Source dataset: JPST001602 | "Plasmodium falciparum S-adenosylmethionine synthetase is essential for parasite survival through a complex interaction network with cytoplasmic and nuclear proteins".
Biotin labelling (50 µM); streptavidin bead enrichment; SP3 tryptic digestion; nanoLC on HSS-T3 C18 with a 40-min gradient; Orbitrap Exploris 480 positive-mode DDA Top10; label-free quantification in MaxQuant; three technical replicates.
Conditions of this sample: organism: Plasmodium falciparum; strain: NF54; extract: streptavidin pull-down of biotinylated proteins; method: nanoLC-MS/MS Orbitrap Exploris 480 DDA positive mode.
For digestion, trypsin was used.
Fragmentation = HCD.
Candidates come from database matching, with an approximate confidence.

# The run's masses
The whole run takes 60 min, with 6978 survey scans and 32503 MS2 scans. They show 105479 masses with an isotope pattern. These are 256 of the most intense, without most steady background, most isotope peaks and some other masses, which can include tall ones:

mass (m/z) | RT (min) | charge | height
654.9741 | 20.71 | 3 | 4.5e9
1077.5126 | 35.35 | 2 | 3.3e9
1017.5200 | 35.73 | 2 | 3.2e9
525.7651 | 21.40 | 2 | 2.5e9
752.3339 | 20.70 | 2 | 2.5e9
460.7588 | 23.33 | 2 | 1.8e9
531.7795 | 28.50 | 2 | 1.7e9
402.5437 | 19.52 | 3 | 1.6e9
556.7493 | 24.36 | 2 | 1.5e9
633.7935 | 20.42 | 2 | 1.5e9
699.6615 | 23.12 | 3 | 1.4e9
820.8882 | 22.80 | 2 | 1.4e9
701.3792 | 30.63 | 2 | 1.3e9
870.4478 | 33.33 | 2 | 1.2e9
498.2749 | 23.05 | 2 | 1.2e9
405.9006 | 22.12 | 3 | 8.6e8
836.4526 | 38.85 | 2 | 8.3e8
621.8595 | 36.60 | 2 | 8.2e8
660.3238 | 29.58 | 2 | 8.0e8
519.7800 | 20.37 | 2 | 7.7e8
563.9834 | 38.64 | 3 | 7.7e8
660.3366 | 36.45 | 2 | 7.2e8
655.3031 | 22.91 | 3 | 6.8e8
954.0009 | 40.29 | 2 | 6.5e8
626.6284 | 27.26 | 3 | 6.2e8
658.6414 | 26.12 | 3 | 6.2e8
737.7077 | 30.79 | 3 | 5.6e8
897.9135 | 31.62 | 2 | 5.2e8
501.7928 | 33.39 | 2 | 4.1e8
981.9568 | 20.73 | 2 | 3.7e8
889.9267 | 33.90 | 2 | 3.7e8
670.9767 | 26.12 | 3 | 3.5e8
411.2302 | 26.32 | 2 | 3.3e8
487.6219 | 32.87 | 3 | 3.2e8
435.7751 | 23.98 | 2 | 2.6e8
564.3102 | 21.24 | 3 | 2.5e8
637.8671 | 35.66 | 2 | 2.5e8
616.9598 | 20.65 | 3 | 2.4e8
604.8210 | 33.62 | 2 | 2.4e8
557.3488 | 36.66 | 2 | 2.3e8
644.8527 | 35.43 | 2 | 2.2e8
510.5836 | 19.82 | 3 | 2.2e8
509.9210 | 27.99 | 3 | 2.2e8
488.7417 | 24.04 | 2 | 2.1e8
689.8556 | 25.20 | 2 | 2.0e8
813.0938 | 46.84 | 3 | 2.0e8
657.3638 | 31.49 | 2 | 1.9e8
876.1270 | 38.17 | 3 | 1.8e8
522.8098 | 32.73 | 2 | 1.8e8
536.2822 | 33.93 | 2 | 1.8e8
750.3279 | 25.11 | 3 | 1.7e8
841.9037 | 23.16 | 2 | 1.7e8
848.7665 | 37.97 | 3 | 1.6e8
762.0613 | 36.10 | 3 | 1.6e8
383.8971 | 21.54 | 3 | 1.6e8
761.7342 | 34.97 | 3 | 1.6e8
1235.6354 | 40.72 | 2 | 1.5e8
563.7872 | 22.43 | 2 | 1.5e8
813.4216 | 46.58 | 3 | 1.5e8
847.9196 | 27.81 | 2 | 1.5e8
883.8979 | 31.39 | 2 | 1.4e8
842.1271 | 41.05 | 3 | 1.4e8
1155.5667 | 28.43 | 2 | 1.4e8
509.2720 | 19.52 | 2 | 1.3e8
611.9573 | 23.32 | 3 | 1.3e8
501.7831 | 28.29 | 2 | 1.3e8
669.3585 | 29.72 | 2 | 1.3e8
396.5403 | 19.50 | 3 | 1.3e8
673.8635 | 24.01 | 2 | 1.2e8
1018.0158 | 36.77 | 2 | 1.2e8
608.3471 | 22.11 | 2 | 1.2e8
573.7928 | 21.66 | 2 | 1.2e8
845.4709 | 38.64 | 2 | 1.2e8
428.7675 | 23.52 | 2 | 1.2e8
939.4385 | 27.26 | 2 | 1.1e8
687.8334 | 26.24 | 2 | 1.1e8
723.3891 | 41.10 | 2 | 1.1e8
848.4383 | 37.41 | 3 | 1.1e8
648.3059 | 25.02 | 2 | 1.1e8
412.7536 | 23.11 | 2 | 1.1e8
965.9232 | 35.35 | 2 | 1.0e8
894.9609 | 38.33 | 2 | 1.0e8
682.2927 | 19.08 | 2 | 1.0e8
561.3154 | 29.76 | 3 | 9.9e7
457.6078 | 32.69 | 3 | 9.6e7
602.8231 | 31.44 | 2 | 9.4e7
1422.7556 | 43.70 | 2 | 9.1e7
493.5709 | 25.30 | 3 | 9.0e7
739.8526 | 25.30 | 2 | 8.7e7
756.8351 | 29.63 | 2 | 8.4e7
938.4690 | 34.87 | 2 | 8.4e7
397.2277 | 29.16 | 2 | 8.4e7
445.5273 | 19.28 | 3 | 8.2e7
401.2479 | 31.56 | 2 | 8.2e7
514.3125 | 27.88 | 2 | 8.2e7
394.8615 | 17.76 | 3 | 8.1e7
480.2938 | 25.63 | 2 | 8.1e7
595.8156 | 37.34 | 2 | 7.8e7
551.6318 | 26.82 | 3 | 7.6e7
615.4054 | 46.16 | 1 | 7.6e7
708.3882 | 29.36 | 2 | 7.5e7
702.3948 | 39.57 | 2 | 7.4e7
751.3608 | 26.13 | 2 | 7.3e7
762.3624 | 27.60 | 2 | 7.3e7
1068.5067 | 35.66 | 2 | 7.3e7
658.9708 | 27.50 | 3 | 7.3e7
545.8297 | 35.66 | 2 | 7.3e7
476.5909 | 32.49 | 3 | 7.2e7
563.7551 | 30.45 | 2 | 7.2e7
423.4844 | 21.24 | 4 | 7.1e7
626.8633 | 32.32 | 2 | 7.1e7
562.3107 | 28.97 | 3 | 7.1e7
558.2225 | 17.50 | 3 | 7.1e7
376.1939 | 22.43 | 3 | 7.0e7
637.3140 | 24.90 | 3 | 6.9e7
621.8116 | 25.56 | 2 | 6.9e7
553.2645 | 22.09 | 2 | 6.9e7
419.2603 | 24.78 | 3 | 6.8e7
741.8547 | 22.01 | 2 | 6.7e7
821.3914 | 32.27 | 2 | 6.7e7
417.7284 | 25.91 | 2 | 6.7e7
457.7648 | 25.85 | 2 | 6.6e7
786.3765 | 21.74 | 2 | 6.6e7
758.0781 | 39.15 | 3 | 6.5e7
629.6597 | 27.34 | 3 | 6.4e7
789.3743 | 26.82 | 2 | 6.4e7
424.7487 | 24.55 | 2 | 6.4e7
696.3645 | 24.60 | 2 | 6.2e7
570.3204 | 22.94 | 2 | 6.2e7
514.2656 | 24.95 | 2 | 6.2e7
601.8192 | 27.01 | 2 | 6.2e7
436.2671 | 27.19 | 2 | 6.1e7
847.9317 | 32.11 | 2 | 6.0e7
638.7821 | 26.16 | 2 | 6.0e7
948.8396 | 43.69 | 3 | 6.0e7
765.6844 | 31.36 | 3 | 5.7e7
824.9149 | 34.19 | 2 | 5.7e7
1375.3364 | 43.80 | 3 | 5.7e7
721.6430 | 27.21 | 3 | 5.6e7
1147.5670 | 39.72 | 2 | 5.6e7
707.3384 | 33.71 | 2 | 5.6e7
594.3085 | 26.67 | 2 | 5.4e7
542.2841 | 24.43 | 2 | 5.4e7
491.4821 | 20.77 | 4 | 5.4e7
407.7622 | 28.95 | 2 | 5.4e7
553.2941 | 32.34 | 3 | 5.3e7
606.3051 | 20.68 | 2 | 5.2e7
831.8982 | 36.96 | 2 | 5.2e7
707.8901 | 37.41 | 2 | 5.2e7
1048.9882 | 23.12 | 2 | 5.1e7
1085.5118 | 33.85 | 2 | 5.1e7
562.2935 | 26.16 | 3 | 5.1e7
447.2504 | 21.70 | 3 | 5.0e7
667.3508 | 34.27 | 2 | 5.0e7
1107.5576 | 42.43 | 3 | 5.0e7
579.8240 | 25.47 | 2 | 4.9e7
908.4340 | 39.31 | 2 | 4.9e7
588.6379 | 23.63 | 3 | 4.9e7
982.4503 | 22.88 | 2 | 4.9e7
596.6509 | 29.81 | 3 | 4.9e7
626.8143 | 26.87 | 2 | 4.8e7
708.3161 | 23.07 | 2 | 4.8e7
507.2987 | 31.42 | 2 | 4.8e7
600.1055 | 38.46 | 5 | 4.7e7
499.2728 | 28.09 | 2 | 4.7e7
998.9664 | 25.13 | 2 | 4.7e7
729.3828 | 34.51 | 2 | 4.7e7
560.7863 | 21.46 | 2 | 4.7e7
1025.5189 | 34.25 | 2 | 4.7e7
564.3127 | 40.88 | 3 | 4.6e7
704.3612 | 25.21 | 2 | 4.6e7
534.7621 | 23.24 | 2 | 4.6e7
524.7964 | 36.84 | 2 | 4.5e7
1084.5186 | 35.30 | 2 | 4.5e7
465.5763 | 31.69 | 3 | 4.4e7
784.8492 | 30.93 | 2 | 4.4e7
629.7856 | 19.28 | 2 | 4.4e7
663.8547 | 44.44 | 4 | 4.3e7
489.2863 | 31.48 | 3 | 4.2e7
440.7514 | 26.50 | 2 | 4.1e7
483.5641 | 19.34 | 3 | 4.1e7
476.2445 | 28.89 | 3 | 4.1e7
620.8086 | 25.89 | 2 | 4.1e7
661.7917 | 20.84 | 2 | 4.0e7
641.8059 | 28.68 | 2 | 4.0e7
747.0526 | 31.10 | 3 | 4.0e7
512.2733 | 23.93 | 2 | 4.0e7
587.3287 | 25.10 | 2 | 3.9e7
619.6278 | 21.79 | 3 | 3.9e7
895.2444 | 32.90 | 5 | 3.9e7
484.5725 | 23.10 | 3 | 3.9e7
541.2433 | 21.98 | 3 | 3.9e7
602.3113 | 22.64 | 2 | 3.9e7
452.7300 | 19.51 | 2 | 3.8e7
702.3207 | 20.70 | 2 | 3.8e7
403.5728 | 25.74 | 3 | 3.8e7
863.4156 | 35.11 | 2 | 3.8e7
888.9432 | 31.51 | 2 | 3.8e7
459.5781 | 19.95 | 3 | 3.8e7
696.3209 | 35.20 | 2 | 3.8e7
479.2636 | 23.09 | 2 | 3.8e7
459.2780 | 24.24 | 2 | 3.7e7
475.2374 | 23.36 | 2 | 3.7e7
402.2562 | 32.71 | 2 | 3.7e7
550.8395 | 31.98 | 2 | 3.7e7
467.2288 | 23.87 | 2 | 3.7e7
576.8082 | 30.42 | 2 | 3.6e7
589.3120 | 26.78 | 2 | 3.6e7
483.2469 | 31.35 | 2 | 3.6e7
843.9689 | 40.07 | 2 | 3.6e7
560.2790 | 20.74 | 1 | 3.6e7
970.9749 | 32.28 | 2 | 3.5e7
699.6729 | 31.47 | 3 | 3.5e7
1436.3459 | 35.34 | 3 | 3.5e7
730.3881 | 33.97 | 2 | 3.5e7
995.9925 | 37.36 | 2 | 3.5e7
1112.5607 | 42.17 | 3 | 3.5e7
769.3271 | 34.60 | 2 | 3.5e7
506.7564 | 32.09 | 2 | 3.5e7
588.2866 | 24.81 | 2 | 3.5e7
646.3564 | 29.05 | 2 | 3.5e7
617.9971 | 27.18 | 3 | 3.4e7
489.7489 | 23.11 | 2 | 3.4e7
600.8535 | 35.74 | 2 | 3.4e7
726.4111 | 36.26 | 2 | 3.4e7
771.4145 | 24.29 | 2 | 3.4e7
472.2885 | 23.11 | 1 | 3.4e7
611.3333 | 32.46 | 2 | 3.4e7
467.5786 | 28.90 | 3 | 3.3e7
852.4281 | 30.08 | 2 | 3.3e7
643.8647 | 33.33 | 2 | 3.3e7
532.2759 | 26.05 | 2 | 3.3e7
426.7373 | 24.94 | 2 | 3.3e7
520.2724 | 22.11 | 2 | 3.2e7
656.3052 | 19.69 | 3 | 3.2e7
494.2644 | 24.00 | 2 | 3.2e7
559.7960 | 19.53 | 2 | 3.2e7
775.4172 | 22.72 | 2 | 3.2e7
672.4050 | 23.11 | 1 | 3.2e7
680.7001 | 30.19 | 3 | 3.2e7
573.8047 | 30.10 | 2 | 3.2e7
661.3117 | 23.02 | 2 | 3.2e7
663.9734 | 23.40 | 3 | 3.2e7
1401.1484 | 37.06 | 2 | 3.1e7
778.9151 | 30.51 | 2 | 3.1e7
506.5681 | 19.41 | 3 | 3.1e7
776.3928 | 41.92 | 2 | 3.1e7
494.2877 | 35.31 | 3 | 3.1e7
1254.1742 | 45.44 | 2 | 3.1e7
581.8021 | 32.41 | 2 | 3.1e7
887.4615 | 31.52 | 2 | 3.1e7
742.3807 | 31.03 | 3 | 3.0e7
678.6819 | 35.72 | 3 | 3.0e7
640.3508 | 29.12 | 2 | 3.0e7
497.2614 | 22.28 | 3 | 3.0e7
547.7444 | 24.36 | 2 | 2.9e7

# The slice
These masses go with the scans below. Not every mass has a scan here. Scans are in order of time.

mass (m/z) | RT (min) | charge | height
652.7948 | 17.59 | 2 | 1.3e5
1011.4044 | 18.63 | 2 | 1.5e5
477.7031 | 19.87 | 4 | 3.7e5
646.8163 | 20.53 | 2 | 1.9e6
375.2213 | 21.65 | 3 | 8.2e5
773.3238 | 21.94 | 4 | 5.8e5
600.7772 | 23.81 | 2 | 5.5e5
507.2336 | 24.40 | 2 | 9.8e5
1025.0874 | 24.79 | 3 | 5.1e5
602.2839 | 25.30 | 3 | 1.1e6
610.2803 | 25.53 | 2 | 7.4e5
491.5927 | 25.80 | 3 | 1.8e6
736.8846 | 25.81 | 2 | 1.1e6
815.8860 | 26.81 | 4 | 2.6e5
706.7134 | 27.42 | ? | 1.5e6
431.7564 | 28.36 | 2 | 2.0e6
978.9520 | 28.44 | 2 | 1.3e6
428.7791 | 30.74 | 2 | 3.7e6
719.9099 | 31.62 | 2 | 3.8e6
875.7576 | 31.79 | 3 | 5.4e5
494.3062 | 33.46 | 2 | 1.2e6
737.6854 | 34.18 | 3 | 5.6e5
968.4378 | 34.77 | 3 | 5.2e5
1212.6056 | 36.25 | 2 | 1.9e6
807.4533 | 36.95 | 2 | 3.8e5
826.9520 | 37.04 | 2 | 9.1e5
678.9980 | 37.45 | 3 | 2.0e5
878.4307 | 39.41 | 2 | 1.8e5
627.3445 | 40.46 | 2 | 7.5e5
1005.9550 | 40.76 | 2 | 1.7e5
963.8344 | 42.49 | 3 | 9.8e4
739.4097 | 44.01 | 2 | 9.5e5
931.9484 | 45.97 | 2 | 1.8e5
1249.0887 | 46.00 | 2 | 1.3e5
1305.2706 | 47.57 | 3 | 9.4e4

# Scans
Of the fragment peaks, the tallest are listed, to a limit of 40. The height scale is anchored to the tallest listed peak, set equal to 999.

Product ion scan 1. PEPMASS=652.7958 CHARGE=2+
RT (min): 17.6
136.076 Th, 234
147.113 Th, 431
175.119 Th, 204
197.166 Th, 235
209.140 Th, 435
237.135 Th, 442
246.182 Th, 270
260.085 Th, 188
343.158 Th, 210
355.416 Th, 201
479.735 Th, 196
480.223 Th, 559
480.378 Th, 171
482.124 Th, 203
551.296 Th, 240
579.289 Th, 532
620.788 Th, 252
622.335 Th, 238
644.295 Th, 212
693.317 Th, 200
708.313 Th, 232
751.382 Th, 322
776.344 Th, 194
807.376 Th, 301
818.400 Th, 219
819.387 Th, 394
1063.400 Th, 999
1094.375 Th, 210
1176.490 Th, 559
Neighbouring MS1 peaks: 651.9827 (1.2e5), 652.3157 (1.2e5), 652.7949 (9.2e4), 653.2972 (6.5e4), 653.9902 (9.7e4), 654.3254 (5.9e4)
Peptide call: no peptide assigned

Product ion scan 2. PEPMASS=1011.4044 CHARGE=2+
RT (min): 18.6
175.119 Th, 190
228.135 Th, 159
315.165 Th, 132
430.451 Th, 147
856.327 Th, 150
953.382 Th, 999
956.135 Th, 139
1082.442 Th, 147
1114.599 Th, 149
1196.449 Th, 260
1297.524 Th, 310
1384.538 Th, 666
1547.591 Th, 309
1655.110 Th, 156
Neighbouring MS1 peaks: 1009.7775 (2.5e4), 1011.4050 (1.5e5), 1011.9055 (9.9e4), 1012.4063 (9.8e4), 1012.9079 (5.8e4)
Peptide call: INSC(cam)YSTNEPNEYC(cam)DR
Probability: 0.99
Other contenders: none close
Annotation:
y7	953.382
y11	1384.538
y10	1297.524
y12	1547.591
y9	1196.449
y1	175.119
b2	228.135
y6	856.327
y8	1082.442
b3	315.165

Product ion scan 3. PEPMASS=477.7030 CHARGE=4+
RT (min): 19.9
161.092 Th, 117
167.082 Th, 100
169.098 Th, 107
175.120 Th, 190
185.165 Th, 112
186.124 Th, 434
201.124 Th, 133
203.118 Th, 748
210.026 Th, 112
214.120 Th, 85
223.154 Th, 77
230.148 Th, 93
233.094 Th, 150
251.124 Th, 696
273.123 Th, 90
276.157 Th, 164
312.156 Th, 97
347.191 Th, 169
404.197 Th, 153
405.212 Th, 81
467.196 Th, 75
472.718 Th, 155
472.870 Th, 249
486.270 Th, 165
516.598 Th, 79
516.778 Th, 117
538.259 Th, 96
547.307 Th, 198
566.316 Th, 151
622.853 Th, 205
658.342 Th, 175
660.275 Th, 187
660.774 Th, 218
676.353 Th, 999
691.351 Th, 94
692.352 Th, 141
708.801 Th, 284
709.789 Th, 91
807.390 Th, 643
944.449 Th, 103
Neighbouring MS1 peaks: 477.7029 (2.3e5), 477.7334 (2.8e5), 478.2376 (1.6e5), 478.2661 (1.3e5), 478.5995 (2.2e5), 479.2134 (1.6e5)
Peptide call: NVYDPDEMHDEMKER
Probability: 0.90
Other contenders: none close
Annotation:
a2	186.124
y11^2	708.801
y11^3	472.870
y10^2 M+1	660.774
y1	175.120
y10^2	660.275
y7^2	472.718
b2	214.120

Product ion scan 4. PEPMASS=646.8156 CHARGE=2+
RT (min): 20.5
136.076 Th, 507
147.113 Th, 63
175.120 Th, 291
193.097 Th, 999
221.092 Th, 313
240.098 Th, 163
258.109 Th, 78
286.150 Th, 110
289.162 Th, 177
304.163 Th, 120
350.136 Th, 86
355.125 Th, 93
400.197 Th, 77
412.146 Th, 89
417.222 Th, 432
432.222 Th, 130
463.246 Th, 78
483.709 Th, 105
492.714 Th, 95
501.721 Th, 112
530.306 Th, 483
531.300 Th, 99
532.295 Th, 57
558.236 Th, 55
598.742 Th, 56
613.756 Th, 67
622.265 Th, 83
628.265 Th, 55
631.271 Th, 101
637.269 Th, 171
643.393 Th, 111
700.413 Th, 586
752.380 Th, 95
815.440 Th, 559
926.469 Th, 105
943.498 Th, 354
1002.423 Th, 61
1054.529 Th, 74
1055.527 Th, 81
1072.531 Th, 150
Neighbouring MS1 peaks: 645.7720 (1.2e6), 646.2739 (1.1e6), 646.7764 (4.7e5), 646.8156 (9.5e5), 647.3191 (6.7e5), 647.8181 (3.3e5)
Peptide call: no confident match

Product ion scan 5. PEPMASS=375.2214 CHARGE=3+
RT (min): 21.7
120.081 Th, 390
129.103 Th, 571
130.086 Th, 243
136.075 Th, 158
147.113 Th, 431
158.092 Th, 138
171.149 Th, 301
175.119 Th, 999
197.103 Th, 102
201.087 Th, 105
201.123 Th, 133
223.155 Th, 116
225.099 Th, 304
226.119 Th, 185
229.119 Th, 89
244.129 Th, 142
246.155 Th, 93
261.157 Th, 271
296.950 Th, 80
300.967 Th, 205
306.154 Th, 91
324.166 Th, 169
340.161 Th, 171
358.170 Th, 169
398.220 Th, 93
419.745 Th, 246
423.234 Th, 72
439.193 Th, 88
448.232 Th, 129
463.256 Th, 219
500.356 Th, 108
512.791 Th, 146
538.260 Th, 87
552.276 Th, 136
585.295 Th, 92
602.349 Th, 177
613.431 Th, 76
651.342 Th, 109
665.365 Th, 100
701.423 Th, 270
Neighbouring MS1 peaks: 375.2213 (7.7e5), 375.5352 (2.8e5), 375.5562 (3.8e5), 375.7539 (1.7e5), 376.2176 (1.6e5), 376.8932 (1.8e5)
Peptide call: VVSHVDILNK
Probability: 0.99
Other contenders: none close
Annotation:
y1-18	129.103
y1	147.113
a2	171.149
y2	261.157
y6	701.423
y7^2	419.745
y1-17	130.086
y8^2	463.256
y5	602.349
VSH internal	324.166
y9^2	512.791
y2-17	244.129
VSH-18 internal	306.154
SHVD internal	439.193
b4	423.234

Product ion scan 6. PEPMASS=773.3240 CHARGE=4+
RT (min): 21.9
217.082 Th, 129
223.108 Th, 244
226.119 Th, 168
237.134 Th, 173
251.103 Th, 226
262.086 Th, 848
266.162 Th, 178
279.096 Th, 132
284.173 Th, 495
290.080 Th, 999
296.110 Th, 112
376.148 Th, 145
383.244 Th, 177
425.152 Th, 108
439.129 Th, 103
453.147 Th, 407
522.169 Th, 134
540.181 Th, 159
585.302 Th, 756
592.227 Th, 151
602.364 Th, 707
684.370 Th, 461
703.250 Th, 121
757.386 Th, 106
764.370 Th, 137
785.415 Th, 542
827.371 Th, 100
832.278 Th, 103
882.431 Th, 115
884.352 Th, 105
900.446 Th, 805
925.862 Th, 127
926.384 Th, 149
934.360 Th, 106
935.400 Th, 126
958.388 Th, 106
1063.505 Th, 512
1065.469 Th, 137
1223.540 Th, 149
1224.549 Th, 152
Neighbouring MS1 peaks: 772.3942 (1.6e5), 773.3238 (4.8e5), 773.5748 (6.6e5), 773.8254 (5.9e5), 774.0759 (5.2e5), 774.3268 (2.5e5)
Peptide call: C(cam)EYSYETNKPYDTDTC(cam)YDTVSDVHK
Probability: 0.99
Other contenders: none close
Annotation:
b2	290.080
a2	262.086
y8	900.446
y5	585.302
y7	785.415
y9	1063.505
y2	284.173
y6	684.370
b3	453.147
YS-28 internal	223.108
YS internal	251.103
y2-18	266.162
y3	383.244
VH internal	237.134
b4	540.181
y10 M+1	1224.549
PYDTD internal	592.227
y10	1223.540
b4-18	522.169
YD internal	279.096
DT internal	217.082
b15-17^2	925.862
b5	703.250
y8-18	882.431
a3	425.152
y16^2	958.388
b15^2	934.360
C(cam)YD internal	439.129
b6	832.278

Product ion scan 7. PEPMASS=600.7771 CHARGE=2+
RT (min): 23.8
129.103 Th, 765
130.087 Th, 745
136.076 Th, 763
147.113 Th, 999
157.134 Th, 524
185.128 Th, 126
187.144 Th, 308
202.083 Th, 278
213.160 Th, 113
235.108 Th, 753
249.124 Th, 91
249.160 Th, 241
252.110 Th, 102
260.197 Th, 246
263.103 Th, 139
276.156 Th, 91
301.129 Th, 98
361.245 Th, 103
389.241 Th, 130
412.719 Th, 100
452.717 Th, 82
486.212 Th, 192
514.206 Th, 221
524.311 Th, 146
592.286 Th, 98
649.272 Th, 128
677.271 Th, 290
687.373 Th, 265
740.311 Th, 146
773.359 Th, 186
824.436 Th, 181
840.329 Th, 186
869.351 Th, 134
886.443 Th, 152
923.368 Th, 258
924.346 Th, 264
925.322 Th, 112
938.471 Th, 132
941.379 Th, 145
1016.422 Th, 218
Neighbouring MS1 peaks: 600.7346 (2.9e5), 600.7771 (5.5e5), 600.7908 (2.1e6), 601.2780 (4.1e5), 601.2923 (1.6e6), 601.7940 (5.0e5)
Peptide call: AIFEEDYADK
Probability: 0.90
Other contenders: none close
Annotation:
y1	147.113
y1-18	129.103
immonium Y	136.076
y1-17	130.087
a2	157.134
y8	1016.422
y6	740.311
y7	869.351
b2	185.128
Probable co-eluting peptide: DFNHYYTLK/2 at m/z 600.79, with y2 260.197, b2 263.103, y3 361.245, b4 514.206, y4 524.311, b5 677.271, y5 687.373, y6 824.436, b6 840.329, y7 938.471, b7 941.379

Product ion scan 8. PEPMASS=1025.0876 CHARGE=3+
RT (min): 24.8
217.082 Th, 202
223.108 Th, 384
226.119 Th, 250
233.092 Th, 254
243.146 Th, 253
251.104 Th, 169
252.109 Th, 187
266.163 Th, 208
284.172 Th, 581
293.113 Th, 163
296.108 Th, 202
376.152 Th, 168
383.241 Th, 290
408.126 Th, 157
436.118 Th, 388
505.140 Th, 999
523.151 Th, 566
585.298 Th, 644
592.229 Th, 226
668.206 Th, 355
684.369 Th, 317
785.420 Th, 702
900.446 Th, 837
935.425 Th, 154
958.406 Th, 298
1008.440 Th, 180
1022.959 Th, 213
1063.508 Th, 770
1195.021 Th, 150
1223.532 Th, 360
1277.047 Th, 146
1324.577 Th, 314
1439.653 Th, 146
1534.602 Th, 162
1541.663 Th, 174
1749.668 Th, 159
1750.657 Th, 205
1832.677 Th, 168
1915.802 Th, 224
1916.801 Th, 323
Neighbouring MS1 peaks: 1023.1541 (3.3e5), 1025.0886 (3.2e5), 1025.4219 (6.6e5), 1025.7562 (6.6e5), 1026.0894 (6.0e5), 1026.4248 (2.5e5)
Relative to scan 6, this peptide measures about 17.03 Da lighter. Shared peaks include scan 6's y3, y5, y6, y7, y8, y9, y10 and y16^2. Moved by the same mass: that scan's b3 to 436.118, b4 to 523.151.
Peptide call: C(pyrocam)EYSYETNKPYDTDTC(cam)YDTVSDVHK
Probability: 0.70
Other contenders: none close
Annotation:
b4-18	505.140
y8	900.446
y9	1063.508
y7	785.420
y5	585.298
y2	284.172
b4	523.151
b3	436.118
YS-28 internal	223.108
y10	1223.532
b5-18	668.206
y16 M+1	1916.801
y6	684.369
y11	1324.577
y16^2	958.406
y3	383.241
YS-18 internal	233.092
NK internal	243.146
PYDTD internal	592.229
y16	1915.802
y2-18	266.163
b14 M+1	1750.657
DT internal	217.082
YS internal	251.104
PYD internal	376.152
EY internal	293.113
b14	1749.668
a3	408.126

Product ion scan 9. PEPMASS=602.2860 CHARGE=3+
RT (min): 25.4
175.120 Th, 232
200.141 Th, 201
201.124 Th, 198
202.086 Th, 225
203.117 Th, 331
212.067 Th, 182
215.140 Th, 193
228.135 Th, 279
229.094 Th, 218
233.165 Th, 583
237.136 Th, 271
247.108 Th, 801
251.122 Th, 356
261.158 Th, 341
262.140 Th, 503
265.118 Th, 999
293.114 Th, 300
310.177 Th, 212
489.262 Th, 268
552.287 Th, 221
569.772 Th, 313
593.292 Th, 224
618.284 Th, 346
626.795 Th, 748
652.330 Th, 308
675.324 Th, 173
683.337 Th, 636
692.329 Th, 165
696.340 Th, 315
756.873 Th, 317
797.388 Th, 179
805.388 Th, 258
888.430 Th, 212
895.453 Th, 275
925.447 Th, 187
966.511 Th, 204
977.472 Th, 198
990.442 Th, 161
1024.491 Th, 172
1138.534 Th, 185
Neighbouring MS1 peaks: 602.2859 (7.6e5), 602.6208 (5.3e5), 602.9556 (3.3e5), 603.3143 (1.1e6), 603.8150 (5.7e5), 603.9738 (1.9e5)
Peptide call: EYFLNNEDKYNLDK
Probability: 0.99
Other contenders: none close
Annotation:
a2	265.118
y10^2	626.795
y11^2	683.337
FL-28 internal	233.165
y2	262.140
y10-17^2	618.284
FL internal	261.158
y12^2	756.873
y9^2	569.772
y5	652.330
b2	293.114
LN internal	228.135
y7	895.453
y4	489.262
NN internal	229.094
LN-28 internal	200.141
y9	1138.534
y8	1024.491

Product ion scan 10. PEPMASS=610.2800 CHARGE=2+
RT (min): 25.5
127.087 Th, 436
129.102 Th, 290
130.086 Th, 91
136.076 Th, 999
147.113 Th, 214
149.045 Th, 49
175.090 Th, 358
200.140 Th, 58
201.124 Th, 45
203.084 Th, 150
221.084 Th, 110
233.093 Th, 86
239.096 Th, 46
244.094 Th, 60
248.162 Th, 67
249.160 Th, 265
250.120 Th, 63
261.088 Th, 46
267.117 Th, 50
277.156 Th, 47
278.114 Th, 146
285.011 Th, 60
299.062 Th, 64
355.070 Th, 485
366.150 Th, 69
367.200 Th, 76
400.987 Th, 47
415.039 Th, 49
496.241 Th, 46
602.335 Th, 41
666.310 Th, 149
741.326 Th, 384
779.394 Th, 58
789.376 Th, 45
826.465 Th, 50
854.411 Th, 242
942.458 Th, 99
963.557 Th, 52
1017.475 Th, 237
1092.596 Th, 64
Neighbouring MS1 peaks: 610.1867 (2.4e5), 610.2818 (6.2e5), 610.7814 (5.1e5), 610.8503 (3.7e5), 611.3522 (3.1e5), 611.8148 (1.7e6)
Peptide call: AMYIMNEGYK
Probability: 0.99
Other contenders: none close
Annotation:
immonium Y	136.076
y6	741.326
a2	175.090
y1-18	129.102
YI-28 internal	249.160
y7	854.411
y8	1017.475
y1	147.113
b2	203.084
y1-17	130.086
y3	367.200
b3	366.150
NE internal	244.094
YI internal	277.156
y4	496.241

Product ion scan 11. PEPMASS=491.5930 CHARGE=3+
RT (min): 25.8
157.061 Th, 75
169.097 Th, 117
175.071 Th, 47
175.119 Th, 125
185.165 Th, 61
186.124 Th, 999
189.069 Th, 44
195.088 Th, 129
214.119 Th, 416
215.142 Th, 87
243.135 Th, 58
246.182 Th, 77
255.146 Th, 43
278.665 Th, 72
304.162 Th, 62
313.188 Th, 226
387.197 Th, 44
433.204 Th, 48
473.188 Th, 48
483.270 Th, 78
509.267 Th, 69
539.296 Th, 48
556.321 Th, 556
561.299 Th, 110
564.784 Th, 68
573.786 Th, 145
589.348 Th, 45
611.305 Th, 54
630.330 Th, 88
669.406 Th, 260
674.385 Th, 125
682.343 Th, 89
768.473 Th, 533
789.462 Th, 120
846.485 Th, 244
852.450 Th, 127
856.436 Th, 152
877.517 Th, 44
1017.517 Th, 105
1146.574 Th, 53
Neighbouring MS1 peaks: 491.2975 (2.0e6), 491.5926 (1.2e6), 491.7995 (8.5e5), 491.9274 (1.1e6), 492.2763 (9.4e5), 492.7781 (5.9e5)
Peptide call: NVIEDDIIKEER
Probability: 0.99
Other contenders: none close
Annotation:
a2	186.124
b2	214.119
y9^2	573.786
y5	674.385
y1	175.119
y4	561.299
y8	1017.517
y10^2	630.330
y8^2	509.267
y9-18^2	564.784
y2	304.162
IE internal	243.135
y9	1146.574
IEDD internal	473.188
y3	433.204
Probable co-eluting peptide: NVVIPGNIR/2 at m/z 491.30, with b3 313.188, y5 556.321, y6 669.406, y7 768.473

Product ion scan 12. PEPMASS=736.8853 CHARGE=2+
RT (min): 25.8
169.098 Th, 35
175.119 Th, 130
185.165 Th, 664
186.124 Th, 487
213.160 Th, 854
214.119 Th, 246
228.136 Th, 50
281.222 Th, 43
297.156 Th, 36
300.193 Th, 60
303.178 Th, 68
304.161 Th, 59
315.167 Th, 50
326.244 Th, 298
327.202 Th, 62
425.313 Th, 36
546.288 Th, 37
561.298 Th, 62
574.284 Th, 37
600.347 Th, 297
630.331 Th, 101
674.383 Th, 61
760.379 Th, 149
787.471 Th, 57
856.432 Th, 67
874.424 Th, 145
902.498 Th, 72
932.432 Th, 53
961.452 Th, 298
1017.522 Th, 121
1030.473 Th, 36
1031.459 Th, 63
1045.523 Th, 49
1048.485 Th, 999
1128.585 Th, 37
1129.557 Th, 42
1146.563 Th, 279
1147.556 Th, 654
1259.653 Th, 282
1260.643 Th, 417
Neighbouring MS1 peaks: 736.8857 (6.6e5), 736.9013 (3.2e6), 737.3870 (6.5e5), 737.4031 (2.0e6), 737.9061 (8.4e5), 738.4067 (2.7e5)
Same neutral mass as scan 11, at another charge and at about the same time. Shared peaks include scan 11's b2, y1, y2, y4, y5, y8, y9 and y10^2.
Peptide call: NVIEDDIIKEER
Probability: 0.99
Other contenders: none close
Annotation:
a2	186.124
y10	1259.653
y9	1146.563
b2	214.119
y1	175.119
y8	1017.522
y10^2	630.331
y7	902.498
y4	561.298
b3	327.202
y5	674.383
y2	304.161
y6	787.471
Probable co-eluting peptide: LVIVSSNC(cam)PSIQR/2 at m/z 736.90, with b2 213.160, y2 303.178, b3 326.244, b4 425.313, y5 600.347, y6 760.379, y7 874.424, y8 961.452, y9 1048.485, y10 1147.556, y11 1260.643

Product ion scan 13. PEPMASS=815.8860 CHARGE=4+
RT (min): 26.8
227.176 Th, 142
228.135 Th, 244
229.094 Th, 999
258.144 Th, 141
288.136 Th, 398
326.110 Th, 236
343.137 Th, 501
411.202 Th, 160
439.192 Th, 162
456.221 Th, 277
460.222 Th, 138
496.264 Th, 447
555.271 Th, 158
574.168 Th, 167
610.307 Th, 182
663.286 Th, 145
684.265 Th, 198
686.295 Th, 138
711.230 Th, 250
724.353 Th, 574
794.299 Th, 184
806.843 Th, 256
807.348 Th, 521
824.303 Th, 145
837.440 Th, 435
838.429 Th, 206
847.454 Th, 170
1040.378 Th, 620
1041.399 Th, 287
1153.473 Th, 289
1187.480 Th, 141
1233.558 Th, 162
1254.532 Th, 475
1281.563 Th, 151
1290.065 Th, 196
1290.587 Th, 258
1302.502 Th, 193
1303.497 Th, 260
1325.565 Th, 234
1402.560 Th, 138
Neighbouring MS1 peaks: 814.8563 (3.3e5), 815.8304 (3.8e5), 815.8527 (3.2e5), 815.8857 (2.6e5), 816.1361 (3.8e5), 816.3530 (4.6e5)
Peptide call: NNNIILNTDQTNSEHNNMENIINNPSHR
Probability: 0.90
Other contenders: none close
Annotation:
b2	229.094
y6	724.353
b3	343.137
y4	496.264
y7	837.440
b4	456.221
b3-17	326.110
y22^2	1290.065
y5	610.307
b4-17	439.192
y22-17^2	1281.563

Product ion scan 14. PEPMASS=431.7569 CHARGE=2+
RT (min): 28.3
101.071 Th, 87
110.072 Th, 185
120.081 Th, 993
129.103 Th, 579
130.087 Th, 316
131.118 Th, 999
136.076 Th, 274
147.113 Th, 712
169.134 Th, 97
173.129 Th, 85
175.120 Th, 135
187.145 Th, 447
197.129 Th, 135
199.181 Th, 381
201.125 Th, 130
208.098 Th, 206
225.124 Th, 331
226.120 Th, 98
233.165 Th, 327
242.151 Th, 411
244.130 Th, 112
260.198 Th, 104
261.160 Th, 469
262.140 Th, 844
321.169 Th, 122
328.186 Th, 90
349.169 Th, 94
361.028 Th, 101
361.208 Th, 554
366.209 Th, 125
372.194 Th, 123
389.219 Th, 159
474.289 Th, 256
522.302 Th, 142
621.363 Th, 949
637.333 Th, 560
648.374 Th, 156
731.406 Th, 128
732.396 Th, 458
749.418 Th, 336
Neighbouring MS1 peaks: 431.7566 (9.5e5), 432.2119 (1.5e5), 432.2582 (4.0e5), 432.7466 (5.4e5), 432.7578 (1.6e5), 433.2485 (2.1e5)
Peptide call: LQFLVDK
Probability: 0.99
Other contenders: none close
Annotation:
immonium F	120.081
y5	621.363
y2	262.140
y1	147.113
y1-18	129.103
y3	361.208
FL internal	261.160
y6-17	732.396
b2	242.151
y6	749.418
b2-17	225.124
FL-28 internal	233.165
y1-17	130.087
y4	474.289
b3	389.219
y6-18	731.406
y6-18^2	366.209
b3-17	372.194
y2-18	244.130
LVD internal	328.186
immonium Q	101.071

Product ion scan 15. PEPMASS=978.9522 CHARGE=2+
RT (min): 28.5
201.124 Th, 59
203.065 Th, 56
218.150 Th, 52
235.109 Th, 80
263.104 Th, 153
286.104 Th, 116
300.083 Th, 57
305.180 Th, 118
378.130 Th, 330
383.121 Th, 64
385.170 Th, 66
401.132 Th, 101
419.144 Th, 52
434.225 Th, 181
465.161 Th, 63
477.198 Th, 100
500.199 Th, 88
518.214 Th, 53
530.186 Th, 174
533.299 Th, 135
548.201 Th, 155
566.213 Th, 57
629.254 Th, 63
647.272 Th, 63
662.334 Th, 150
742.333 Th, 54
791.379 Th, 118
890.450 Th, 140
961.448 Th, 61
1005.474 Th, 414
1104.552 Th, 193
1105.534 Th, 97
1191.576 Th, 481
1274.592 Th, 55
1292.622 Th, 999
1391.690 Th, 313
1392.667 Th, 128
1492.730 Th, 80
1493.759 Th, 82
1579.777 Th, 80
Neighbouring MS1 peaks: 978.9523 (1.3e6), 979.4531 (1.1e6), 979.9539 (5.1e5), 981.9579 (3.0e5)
Peptide call: FDDSTVTSVDVEEVESAK
Probability: 0.99
Other contenders: none close
Annotation:
y12	1292.622
y11	1191.576
y9	1005.474
b3	378.130
y13	1391.690
y10	1104.552
y4	434.225
b5-18	548.201
b2	263.104
y6	662.334
y8	890.450
y5	533.299
y3	305.180
y7	791.379
y15	1579.777
y14	1492.730
a2	235.109
b6-18	647.272
b4	465.161
y2-17	201.124
b5	566.213
DS internal	203.065
y12-18	1274.592
y2	218.150
DDST internal	419.144

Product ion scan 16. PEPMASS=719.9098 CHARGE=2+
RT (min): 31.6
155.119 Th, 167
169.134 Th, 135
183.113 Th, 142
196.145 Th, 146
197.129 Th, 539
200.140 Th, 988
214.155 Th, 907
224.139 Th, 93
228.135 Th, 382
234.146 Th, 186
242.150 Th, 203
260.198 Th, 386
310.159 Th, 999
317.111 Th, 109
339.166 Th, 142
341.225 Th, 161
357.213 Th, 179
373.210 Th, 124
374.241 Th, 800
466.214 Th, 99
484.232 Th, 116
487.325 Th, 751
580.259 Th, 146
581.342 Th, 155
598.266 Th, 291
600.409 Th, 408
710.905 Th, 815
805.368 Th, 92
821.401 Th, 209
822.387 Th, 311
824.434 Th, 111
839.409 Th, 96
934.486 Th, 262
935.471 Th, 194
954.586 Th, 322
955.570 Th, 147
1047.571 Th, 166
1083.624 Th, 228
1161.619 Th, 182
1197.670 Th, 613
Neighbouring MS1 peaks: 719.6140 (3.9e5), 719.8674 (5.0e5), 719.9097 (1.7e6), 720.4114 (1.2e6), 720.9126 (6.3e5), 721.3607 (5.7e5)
Peptide call: QINEK(bio)IINIK
Probability: 0.90
Other contenders: none close
Annotation:
IN-28 internal	200.140
a2	214.155
prec-18^2	710.905
y3	374.241
y4	487.325
y8	1197.670
y5	600.409
y2	260.198
IN internal	228.135
y6	954.586
b5-17	822.387
NEK(bio) internal	598.266
b6-18	934.486
y7	1083.624
b5-18	821.401
b2	242.150
b6-17	935.471
b8-18	1161.619
y3-17	357.213
b7-18	1047.571
NEK(bio)-18 internal	580.259
b3-17	339.166
b5	839.409
b2-18	224.139

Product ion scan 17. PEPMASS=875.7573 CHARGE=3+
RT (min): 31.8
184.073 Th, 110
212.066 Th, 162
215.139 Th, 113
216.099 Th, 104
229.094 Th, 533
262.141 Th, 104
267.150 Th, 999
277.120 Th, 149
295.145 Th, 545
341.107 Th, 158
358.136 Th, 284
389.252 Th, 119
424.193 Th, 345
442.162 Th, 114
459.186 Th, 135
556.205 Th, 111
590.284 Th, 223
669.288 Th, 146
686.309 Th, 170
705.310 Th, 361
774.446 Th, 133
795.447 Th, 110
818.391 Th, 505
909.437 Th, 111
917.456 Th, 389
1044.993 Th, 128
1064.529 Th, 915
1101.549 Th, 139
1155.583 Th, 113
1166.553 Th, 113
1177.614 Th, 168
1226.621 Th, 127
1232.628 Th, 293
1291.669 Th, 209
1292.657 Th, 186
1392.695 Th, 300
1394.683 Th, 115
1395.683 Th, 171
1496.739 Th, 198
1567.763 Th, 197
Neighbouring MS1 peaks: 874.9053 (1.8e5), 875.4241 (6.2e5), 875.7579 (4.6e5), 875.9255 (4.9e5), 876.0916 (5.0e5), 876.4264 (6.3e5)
Peptide call: FFEIGDVSYATYNQTDTNAVNKK
Probability: 0.90
Other contenders: none close
Annotation:
a2	267.150
b2	295.145
b3	424.193
y11	1232.628
y13	1496.739
y14	1567.763
y12	1395.683
y20^2	1101.549
NQTD internal	459.186
y7	774.446
y19^2	1044.993
y3	389.252
y16^2	909.437

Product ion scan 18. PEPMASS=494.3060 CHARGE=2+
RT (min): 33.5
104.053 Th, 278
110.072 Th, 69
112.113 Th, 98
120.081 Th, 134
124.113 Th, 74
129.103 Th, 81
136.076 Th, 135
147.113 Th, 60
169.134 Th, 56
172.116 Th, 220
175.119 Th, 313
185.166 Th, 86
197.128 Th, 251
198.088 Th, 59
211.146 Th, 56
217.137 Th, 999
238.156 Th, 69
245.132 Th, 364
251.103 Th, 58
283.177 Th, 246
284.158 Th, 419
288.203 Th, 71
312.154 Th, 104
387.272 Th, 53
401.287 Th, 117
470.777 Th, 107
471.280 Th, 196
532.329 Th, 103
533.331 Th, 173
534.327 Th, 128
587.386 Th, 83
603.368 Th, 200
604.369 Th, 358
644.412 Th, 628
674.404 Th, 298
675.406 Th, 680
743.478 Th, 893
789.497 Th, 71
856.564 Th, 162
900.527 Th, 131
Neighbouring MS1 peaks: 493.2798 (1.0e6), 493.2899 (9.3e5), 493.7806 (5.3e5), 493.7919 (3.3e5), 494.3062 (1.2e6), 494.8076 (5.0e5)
Peptide call: MLVGSILVR
Probability: 0.99
Other contenders: none close
Annotation:
a2	217.137
y7	743.478
y6	644.412
b2	245.132
y1	175.119
immonium M	104.053
y8	856.564
y5	587.386
y3	387.272

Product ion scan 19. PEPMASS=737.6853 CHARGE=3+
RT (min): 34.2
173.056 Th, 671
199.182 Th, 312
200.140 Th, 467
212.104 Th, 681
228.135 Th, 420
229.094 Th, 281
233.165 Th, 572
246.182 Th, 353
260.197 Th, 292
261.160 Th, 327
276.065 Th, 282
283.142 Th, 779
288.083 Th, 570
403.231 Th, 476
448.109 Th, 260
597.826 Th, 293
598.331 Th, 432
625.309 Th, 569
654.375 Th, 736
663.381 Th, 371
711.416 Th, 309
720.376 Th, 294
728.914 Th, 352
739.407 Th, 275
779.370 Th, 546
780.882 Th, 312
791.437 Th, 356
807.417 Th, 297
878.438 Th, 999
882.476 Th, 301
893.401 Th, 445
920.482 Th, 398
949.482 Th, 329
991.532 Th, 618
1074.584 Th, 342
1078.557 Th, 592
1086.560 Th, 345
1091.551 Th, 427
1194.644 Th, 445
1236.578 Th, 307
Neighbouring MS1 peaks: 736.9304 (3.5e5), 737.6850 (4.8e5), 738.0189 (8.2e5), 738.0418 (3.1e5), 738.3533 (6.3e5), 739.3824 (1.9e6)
Peptide call: N(deam)GDC(cam)DNNLLNEHELVNIVK
Probability: 0.80
Other contenders: none close
Annotation:
y11^2	654.375
b2	173.056
b3	288.083
y10	1194.644
y10^2 M+1	598.331
y2	246.182
y15^2	882.476
y10^2	597.826
b4	448.109

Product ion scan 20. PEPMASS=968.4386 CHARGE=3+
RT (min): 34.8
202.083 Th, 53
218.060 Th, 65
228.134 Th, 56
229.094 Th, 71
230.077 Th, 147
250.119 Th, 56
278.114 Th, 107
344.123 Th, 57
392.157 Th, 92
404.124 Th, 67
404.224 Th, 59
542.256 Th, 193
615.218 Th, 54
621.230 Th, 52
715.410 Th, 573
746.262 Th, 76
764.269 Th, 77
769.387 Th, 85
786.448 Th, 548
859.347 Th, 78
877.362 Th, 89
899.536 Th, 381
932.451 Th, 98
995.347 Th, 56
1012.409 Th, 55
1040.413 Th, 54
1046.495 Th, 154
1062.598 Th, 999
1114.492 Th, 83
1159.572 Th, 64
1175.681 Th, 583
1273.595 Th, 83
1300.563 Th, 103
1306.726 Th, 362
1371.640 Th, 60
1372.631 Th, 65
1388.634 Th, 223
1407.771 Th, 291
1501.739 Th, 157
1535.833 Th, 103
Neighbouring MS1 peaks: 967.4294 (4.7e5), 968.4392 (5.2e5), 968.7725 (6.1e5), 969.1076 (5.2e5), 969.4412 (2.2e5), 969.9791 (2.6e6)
Peptide call: NDNNYNNYYNIIDNLNYNIHEEK
Probability: 0.99
Other contenders: none close
Annotation:
y11	1388.634
y4	542.256
y12	1501.739
y8	1046.495
b2	230.077
y7	932.451
NNY internal	392.157
y6	769.387
y10	1273.595
y11-17 M+1	1372.631
y9	1159.572
y11-17	1371.640
b3	344.123
b8-17	995.347
a2	202.083
b5	621.230

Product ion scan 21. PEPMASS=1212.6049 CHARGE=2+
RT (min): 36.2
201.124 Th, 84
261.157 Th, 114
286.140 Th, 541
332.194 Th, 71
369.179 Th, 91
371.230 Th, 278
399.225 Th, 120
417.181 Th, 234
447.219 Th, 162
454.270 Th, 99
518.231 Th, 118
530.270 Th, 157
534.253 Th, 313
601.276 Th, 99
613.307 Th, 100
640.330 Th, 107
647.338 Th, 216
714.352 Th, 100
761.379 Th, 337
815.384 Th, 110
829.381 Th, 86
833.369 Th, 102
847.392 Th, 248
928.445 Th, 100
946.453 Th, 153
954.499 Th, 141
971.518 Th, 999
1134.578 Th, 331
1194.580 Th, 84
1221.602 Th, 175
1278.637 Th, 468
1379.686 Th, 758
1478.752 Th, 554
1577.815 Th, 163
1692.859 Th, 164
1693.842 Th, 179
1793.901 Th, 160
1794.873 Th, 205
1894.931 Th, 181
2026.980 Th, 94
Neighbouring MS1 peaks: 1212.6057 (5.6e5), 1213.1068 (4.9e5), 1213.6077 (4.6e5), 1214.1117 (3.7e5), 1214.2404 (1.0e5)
Peptide call: IGDIMTTDVVTGSYPINLSDANK
Probability: 0.99
Other contenders: none close
Annotation:
y9	971.518
y13	1379.686
y14	1478.752
b3	286.140
y12	1278.637
y7	761.379
y10	1134.578
y5	534.253
a4	371.230
b8	847.392
GDIM internal	417.181
y6	647.338
y18	1894.931
y11	1221.602
y16	1692.859
y15	1577.815
y4	447.219
y17	1793.901
b5	530.270
b9	946.453
y9-17	954.499
b4	399.225
y2	261.157
PINLSD internal	640.330
b6-18	613.307
b7-18	714.352
b9-18	928.445
b8-18	829.381
VT internal	201.124
y3	332.194

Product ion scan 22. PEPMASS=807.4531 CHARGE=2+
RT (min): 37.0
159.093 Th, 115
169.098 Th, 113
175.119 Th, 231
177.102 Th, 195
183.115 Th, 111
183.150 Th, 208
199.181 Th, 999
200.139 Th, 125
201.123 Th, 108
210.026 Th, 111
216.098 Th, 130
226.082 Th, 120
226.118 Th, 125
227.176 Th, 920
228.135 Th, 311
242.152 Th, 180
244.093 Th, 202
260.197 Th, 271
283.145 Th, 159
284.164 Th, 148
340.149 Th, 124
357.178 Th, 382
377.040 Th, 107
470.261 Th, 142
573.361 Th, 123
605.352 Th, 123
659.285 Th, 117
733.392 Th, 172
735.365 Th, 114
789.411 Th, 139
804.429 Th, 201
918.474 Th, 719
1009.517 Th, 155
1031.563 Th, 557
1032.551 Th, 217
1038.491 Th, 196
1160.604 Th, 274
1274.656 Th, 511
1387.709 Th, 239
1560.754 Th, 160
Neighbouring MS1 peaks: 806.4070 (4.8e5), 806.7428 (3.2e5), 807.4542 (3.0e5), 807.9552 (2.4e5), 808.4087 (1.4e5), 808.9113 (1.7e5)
Peptide call: LLLNEINAC(cam)EAILK
Probability: 0.99
Other contenders: none close
Annotation:
a2	199.181
b2	227.176
y8	918.474
y9	1031.563
LNE internal	357.178
LN internal	228.135
y10	1160.604
y2	260.197
NE internal	244.093
y7	804.429
y6	733.392
LLNE internal	470.261
NE-28 internal	216.098
LN-28 internal	200.139
y5	573.361
NE-18 internal	226.082

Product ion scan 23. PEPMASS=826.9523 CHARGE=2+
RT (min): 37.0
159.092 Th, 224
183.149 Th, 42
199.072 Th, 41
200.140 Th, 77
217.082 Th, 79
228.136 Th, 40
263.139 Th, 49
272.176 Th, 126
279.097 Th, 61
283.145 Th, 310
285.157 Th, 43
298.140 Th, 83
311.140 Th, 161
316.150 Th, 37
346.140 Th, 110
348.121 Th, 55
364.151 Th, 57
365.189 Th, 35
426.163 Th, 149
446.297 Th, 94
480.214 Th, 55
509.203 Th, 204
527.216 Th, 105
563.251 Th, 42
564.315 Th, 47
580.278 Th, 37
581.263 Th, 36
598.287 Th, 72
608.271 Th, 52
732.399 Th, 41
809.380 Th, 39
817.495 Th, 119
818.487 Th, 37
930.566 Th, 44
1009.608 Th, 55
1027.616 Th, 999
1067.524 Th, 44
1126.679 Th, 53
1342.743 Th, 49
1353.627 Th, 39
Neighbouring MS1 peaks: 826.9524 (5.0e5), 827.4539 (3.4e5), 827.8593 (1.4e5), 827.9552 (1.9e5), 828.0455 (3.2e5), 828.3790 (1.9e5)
Peptide call: YFDTVPIGNSISVLK
Probability: 0.90
Other contenders: none close
Annotation:
y10	1027.616
a2	283.145
b4-18	509.203
b2	311.140
b3	426.163
FDT-18 internal	346.140
b4	527.216
y4	446.297
DTV-18 internal	298.140
DT internal	217.082
FDT internal	364.151
y10-18	1009.608
y11	1126.679
b5-18	608.271
y13	1342.743
y9	930.566
IGN internal	285.157
DT-18 internal	199.072
DTV internal	316.150

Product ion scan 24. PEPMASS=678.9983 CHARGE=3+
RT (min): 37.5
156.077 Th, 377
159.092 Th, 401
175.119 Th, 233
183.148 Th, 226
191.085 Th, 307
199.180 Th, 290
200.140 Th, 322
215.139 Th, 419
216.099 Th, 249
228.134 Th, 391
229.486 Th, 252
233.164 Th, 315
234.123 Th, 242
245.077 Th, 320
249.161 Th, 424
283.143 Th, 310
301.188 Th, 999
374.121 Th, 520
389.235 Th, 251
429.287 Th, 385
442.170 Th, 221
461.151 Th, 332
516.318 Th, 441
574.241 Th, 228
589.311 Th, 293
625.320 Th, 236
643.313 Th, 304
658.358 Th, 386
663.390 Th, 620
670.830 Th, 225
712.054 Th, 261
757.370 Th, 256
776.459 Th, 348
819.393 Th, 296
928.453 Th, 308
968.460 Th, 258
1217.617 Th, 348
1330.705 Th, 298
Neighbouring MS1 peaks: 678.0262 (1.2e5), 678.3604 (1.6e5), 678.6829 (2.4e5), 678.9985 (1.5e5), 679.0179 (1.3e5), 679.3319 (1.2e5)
Peptide call: MSDEEIIDYYLFSKPGK
Probability: 0.90
Other contenders: none close
Annotation:
y3	301.188
y6	663.390
DEE internal	374.121
y5	516.318
y4	429.287
y10	1217.617
y7	776.459
SDEE internal	461.151
a2	191.085
y11	1330.705

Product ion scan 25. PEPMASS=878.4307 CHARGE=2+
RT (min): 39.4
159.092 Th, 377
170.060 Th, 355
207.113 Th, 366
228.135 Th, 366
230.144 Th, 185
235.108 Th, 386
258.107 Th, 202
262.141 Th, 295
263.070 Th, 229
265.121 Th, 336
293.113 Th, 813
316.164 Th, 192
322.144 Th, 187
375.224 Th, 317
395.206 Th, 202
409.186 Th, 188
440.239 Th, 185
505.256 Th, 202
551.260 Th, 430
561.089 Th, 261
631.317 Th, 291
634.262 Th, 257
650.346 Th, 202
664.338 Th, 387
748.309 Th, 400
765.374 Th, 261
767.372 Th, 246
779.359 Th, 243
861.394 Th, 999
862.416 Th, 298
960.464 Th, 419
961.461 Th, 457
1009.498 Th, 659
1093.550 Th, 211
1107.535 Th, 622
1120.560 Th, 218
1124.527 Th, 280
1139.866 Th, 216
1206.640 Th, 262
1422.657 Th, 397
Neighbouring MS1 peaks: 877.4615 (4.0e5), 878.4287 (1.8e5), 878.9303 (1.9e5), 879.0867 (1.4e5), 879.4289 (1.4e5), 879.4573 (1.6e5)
Peptide call: FSVDSLFVLNENDEK
Probability: 0.98
Other contenders: none close
Annotation:
y7	861.394
y9	1107.535
y8 M+1	961.461
y8	960.464
y6	748.309
b2	235.108
a2	207.113
y5	634.262
b3-18	316.164

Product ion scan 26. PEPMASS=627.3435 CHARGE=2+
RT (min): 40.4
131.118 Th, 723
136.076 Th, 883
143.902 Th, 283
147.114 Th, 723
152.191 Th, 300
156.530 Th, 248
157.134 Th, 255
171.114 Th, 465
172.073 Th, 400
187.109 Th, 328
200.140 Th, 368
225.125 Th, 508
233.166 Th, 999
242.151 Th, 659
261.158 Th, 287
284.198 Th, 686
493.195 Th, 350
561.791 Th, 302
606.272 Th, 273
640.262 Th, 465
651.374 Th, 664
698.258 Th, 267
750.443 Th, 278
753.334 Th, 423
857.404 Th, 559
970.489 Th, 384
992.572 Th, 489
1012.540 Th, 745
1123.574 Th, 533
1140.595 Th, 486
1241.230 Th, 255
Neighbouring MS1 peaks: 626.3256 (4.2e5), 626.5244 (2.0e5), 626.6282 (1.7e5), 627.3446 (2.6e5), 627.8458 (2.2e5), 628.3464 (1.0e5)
Peptide call: IQFDVYDLIK
Probability: 0.99
Other contenders: none close
Annotation:
immonium Y	136.076
y8	1012.540
y1	147.114
y5	651.374
b2	242.151
y9-17	1123.574
b2-17	225.125
y9	1140.595
DVYD internal	493.195
y6	750.443

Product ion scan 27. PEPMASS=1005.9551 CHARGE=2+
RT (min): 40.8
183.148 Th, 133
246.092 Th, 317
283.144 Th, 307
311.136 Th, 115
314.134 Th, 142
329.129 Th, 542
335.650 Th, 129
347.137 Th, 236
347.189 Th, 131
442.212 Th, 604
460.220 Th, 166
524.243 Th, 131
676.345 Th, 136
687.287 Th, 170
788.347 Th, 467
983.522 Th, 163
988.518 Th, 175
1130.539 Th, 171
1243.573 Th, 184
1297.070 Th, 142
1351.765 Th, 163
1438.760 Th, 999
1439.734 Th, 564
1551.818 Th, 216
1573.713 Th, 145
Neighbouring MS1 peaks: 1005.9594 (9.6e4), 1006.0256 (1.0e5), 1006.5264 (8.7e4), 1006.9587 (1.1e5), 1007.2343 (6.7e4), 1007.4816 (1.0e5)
Peptide call: FYEDNVNDILTYFDDK
Probability: 0.90
Other contenders: none close
Annotation:
y6	788.347
a2	283.144
y10	1243.573
y5	687.287
y4	524.243
b2	311.136

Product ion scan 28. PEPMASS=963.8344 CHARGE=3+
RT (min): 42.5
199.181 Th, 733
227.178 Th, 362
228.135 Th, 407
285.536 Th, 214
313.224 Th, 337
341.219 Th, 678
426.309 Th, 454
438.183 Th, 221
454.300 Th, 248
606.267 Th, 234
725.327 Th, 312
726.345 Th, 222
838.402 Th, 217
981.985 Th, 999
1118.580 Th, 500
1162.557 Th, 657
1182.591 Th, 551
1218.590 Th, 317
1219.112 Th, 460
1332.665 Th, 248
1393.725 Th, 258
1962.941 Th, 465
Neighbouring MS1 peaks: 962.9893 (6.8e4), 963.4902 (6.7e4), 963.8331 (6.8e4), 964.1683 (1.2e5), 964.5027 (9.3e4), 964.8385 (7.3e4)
Peptide call: ILGGILSC(cam)IPDELDGKQEIISSIC(cam)MK
Probability: 0.90
Other contenders: none close
Annotation:
y17^2	981.985
a2	199.181
b4	341.219
y17	1962.941
a5	426.309
LGG internal	228.135
b2	227.178
a4	313.224
y21^2	1218.590
y6	725.327
y12	1393.725
b5	454.300
y3	438.183
y7	838.402

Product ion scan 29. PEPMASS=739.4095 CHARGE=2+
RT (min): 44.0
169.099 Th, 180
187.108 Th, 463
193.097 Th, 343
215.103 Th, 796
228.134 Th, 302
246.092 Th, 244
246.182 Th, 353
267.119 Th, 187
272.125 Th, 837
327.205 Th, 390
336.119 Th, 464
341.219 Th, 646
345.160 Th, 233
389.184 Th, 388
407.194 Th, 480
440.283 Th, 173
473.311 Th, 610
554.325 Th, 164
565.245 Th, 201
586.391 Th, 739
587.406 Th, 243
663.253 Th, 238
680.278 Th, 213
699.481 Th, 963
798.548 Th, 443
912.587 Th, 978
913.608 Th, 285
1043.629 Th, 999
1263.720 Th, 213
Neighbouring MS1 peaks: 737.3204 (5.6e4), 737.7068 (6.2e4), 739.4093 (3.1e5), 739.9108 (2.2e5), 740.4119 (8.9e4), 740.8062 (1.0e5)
Peptide call: VDGYMNVILNIVK
Probability: 0.99
Other contenders: none close
Annotation:
y9	1043.629
y8	912.587
y6	699.481
b3	272.125
b2	215.103
y5	586.391
ILN internal	341.219
y4	473.311
DGY internal	336.119
a2	187.108
y7	798.548
NVI internal	327.205
y2	246.182
LN internal	228.134
MN internal	246.092
b6-17	663.253
MNV internal	345.160
y11	1263.720
b6	680.278

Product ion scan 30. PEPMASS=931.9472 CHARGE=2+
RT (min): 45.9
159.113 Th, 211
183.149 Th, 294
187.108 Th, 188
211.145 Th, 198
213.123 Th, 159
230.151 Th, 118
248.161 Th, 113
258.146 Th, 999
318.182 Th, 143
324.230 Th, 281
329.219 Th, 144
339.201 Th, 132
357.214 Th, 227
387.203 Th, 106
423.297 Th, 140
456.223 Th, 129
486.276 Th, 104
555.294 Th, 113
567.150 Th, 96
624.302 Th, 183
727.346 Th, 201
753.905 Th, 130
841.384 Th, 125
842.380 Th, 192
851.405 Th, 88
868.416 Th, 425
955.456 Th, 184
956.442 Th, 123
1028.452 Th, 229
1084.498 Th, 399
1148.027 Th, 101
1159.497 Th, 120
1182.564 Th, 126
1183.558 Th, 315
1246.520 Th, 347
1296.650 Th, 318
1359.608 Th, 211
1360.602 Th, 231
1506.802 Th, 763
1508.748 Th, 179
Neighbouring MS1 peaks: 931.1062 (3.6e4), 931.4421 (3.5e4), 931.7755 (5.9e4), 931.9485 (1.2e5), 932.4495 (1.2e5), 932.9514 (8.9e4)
Peptide call: SVLGFLSMC(cam)PFNFDTK
Probability: 0.99
Other contenders: none close
Annotation:
y7	868.416
y10	1246.520
y11 M+1	1360.602
y8	1028.452
b4	357.214
a2	159.113
y11	1359.608
b2	187.108
y5	624.302
a4	329.219
LGF internal	318.182
b4-18	339.201
y9	1159.497
y2-18	230.151
y2	248.161
b5-18	486.276
y7-17	851.405

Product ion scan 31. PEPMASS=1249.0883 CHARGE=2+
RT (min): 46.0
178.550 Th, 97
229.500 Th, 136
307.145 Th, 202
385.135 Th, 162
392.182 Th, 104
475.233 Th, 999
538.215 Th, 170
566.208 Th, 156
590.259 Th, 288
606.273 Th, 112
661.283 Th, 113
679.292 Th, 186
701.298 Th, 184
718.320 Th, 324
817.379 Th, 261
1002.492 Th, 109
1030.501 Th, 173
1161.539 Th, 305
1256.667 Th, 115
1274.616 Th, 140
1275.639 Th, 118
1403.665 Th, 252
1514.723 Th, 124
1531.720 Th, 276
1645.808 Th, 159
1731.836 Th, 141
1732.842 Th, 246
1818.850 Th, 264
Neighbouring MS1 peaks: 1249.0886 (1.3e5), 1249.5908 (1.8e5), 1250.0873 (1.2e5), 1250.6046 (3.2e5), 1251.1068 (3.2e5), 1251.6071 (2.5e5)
Peptide call: SAEDYLSSIQEIMNVVQDPAC(cam)K
Probability: 0.99
Other contenders: none close
Annotation:
y4	475.233
y6	718.320
y10	1161.539
y5	590.259
y13	1531.720
y7	817.379
y12	1403.665
y15 M+1	1732.842
y2	307.145
b6	679.292
y6-17	701.298
y9	1030.501
a5	538.215
b4-18	385.135
b5	566.208
y15	1731.836
y11	1274.616
b6-18	661.283
DYL internal	392.182

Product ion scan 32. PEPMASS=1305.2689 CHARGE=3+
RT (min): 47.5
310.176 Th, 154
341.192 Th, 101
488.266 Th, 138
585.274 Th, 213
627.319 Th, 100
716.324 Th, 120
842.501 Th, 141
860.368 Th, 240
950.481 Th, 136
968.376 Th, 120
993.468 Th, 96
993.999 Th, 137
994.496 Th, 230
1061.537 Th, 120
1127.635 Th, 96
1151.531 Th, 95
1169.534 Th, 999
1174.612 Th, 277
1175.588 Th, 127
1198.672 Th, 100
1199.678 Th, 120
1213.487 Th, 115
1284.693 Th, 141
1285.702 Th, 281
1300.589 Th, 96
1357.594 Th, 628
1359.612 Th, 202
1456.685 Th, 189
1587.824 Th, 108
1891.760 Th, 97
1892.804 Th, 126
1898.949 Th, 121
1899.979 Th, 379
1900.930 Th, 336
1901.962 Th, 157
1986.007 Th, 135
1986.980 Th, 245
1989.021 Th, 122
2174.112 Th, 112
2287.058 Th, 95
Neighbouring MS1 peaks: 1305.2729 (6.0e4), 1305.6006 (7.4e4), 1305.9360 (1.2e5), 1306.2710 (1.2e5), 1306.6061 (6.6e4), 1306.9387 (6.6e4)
Peptide call: LLDYNNITNIYNITDEIGC(cam)SMVGMPGDC(cam)LSMVYK
Probability: 0.90
Other contenders: none close
Annotation:
y10	1169.534
y12	1357.594
b10	1174.612
y10^2	585.274
y13	1456.685
y2	310.176
b9	1061.537
b6-17	716.324
y5	627.319
y17	1891.760
y11	1300.589
y10-18	1151.531

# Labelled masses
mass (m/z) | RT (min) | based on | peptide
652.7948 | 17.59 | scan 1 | no label
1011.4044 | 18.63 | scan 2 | INSC(cam)YSTNEPNEYC(cam)DR
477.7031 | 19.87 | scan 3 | NVYDPDEMHDEMKER
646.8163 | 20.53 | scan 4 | no label
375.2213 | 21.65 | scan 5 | VVSHVDILNK
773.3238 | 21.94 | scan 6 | C(cam)EYSYETNKPYDTDTC(cam)YDTVSDVHK
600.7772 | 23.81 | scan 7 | AIFEEDYADK
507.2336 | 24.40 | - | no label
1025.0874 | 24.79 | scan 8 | C(pyrocam)EYSYETNKPYDTDTC(cam)YDTVSDVHK (uncertain)
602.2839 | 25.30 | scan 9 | EYFLNNEDKYNLDK
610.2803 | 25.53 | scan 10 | AMYIMNEGYK
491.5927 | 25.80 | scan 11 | NVIEDDIIKEER
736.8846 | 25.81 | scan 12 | NVIEDDIIKEER
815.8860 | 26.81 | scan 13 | NNNIILNTDQTNSEHNNMENIINNPSHR
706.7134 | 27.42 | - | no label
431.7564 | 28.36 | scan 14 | LQFLVDK
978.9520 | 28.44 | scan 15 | FDDSTVTSVDVEEVESAK
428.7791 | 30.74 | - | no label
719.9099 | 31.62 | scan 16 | QINEK(bio)IINIK
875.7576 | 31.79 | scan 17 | FFEIGDVSYATYNQTDTNAVNKK
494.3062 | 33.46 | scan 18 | MLVGSILVR
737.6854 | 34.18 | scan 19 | N(deam)GDC(cam)DNNLLNEHELVNIVK (uncertain)
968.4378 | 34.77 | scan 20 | NDNNYNNYYNIIDNLNYNIHEEK
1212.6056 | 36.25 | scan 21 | IGDIMTTDVVTGSYPINLSDANK
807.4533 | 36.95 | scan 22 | LLLNEINAC(cam)EAILK
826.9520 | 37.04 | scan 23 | YFDTVPIGNSISVLK
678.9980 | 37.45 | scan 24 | MSDEEIIDYYLFSKPGK
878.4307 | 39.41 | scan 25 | FSVDSLFVLNENDEK
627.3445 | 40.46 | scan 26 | IQFDVYDLIK
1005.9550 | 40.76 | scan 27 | FYEDNVNDILTYFDDK
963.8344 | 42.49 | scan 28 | ILGGILSC(cam)IPDELDGKQEIISSIC(cam)MK
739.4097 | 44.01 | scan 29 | VDGYMNVILNIVK
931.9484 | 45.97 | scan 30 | SVLGFLSMC(cam)PFNFDTK
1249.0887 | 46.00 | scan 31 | SAEDYLSSIQEIMNVVQDPAC(cam)K
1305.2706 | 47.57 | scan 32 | LLDYNNITNIYNITDEIGC(cam)SMVGMPGDC(cam)LSMVYK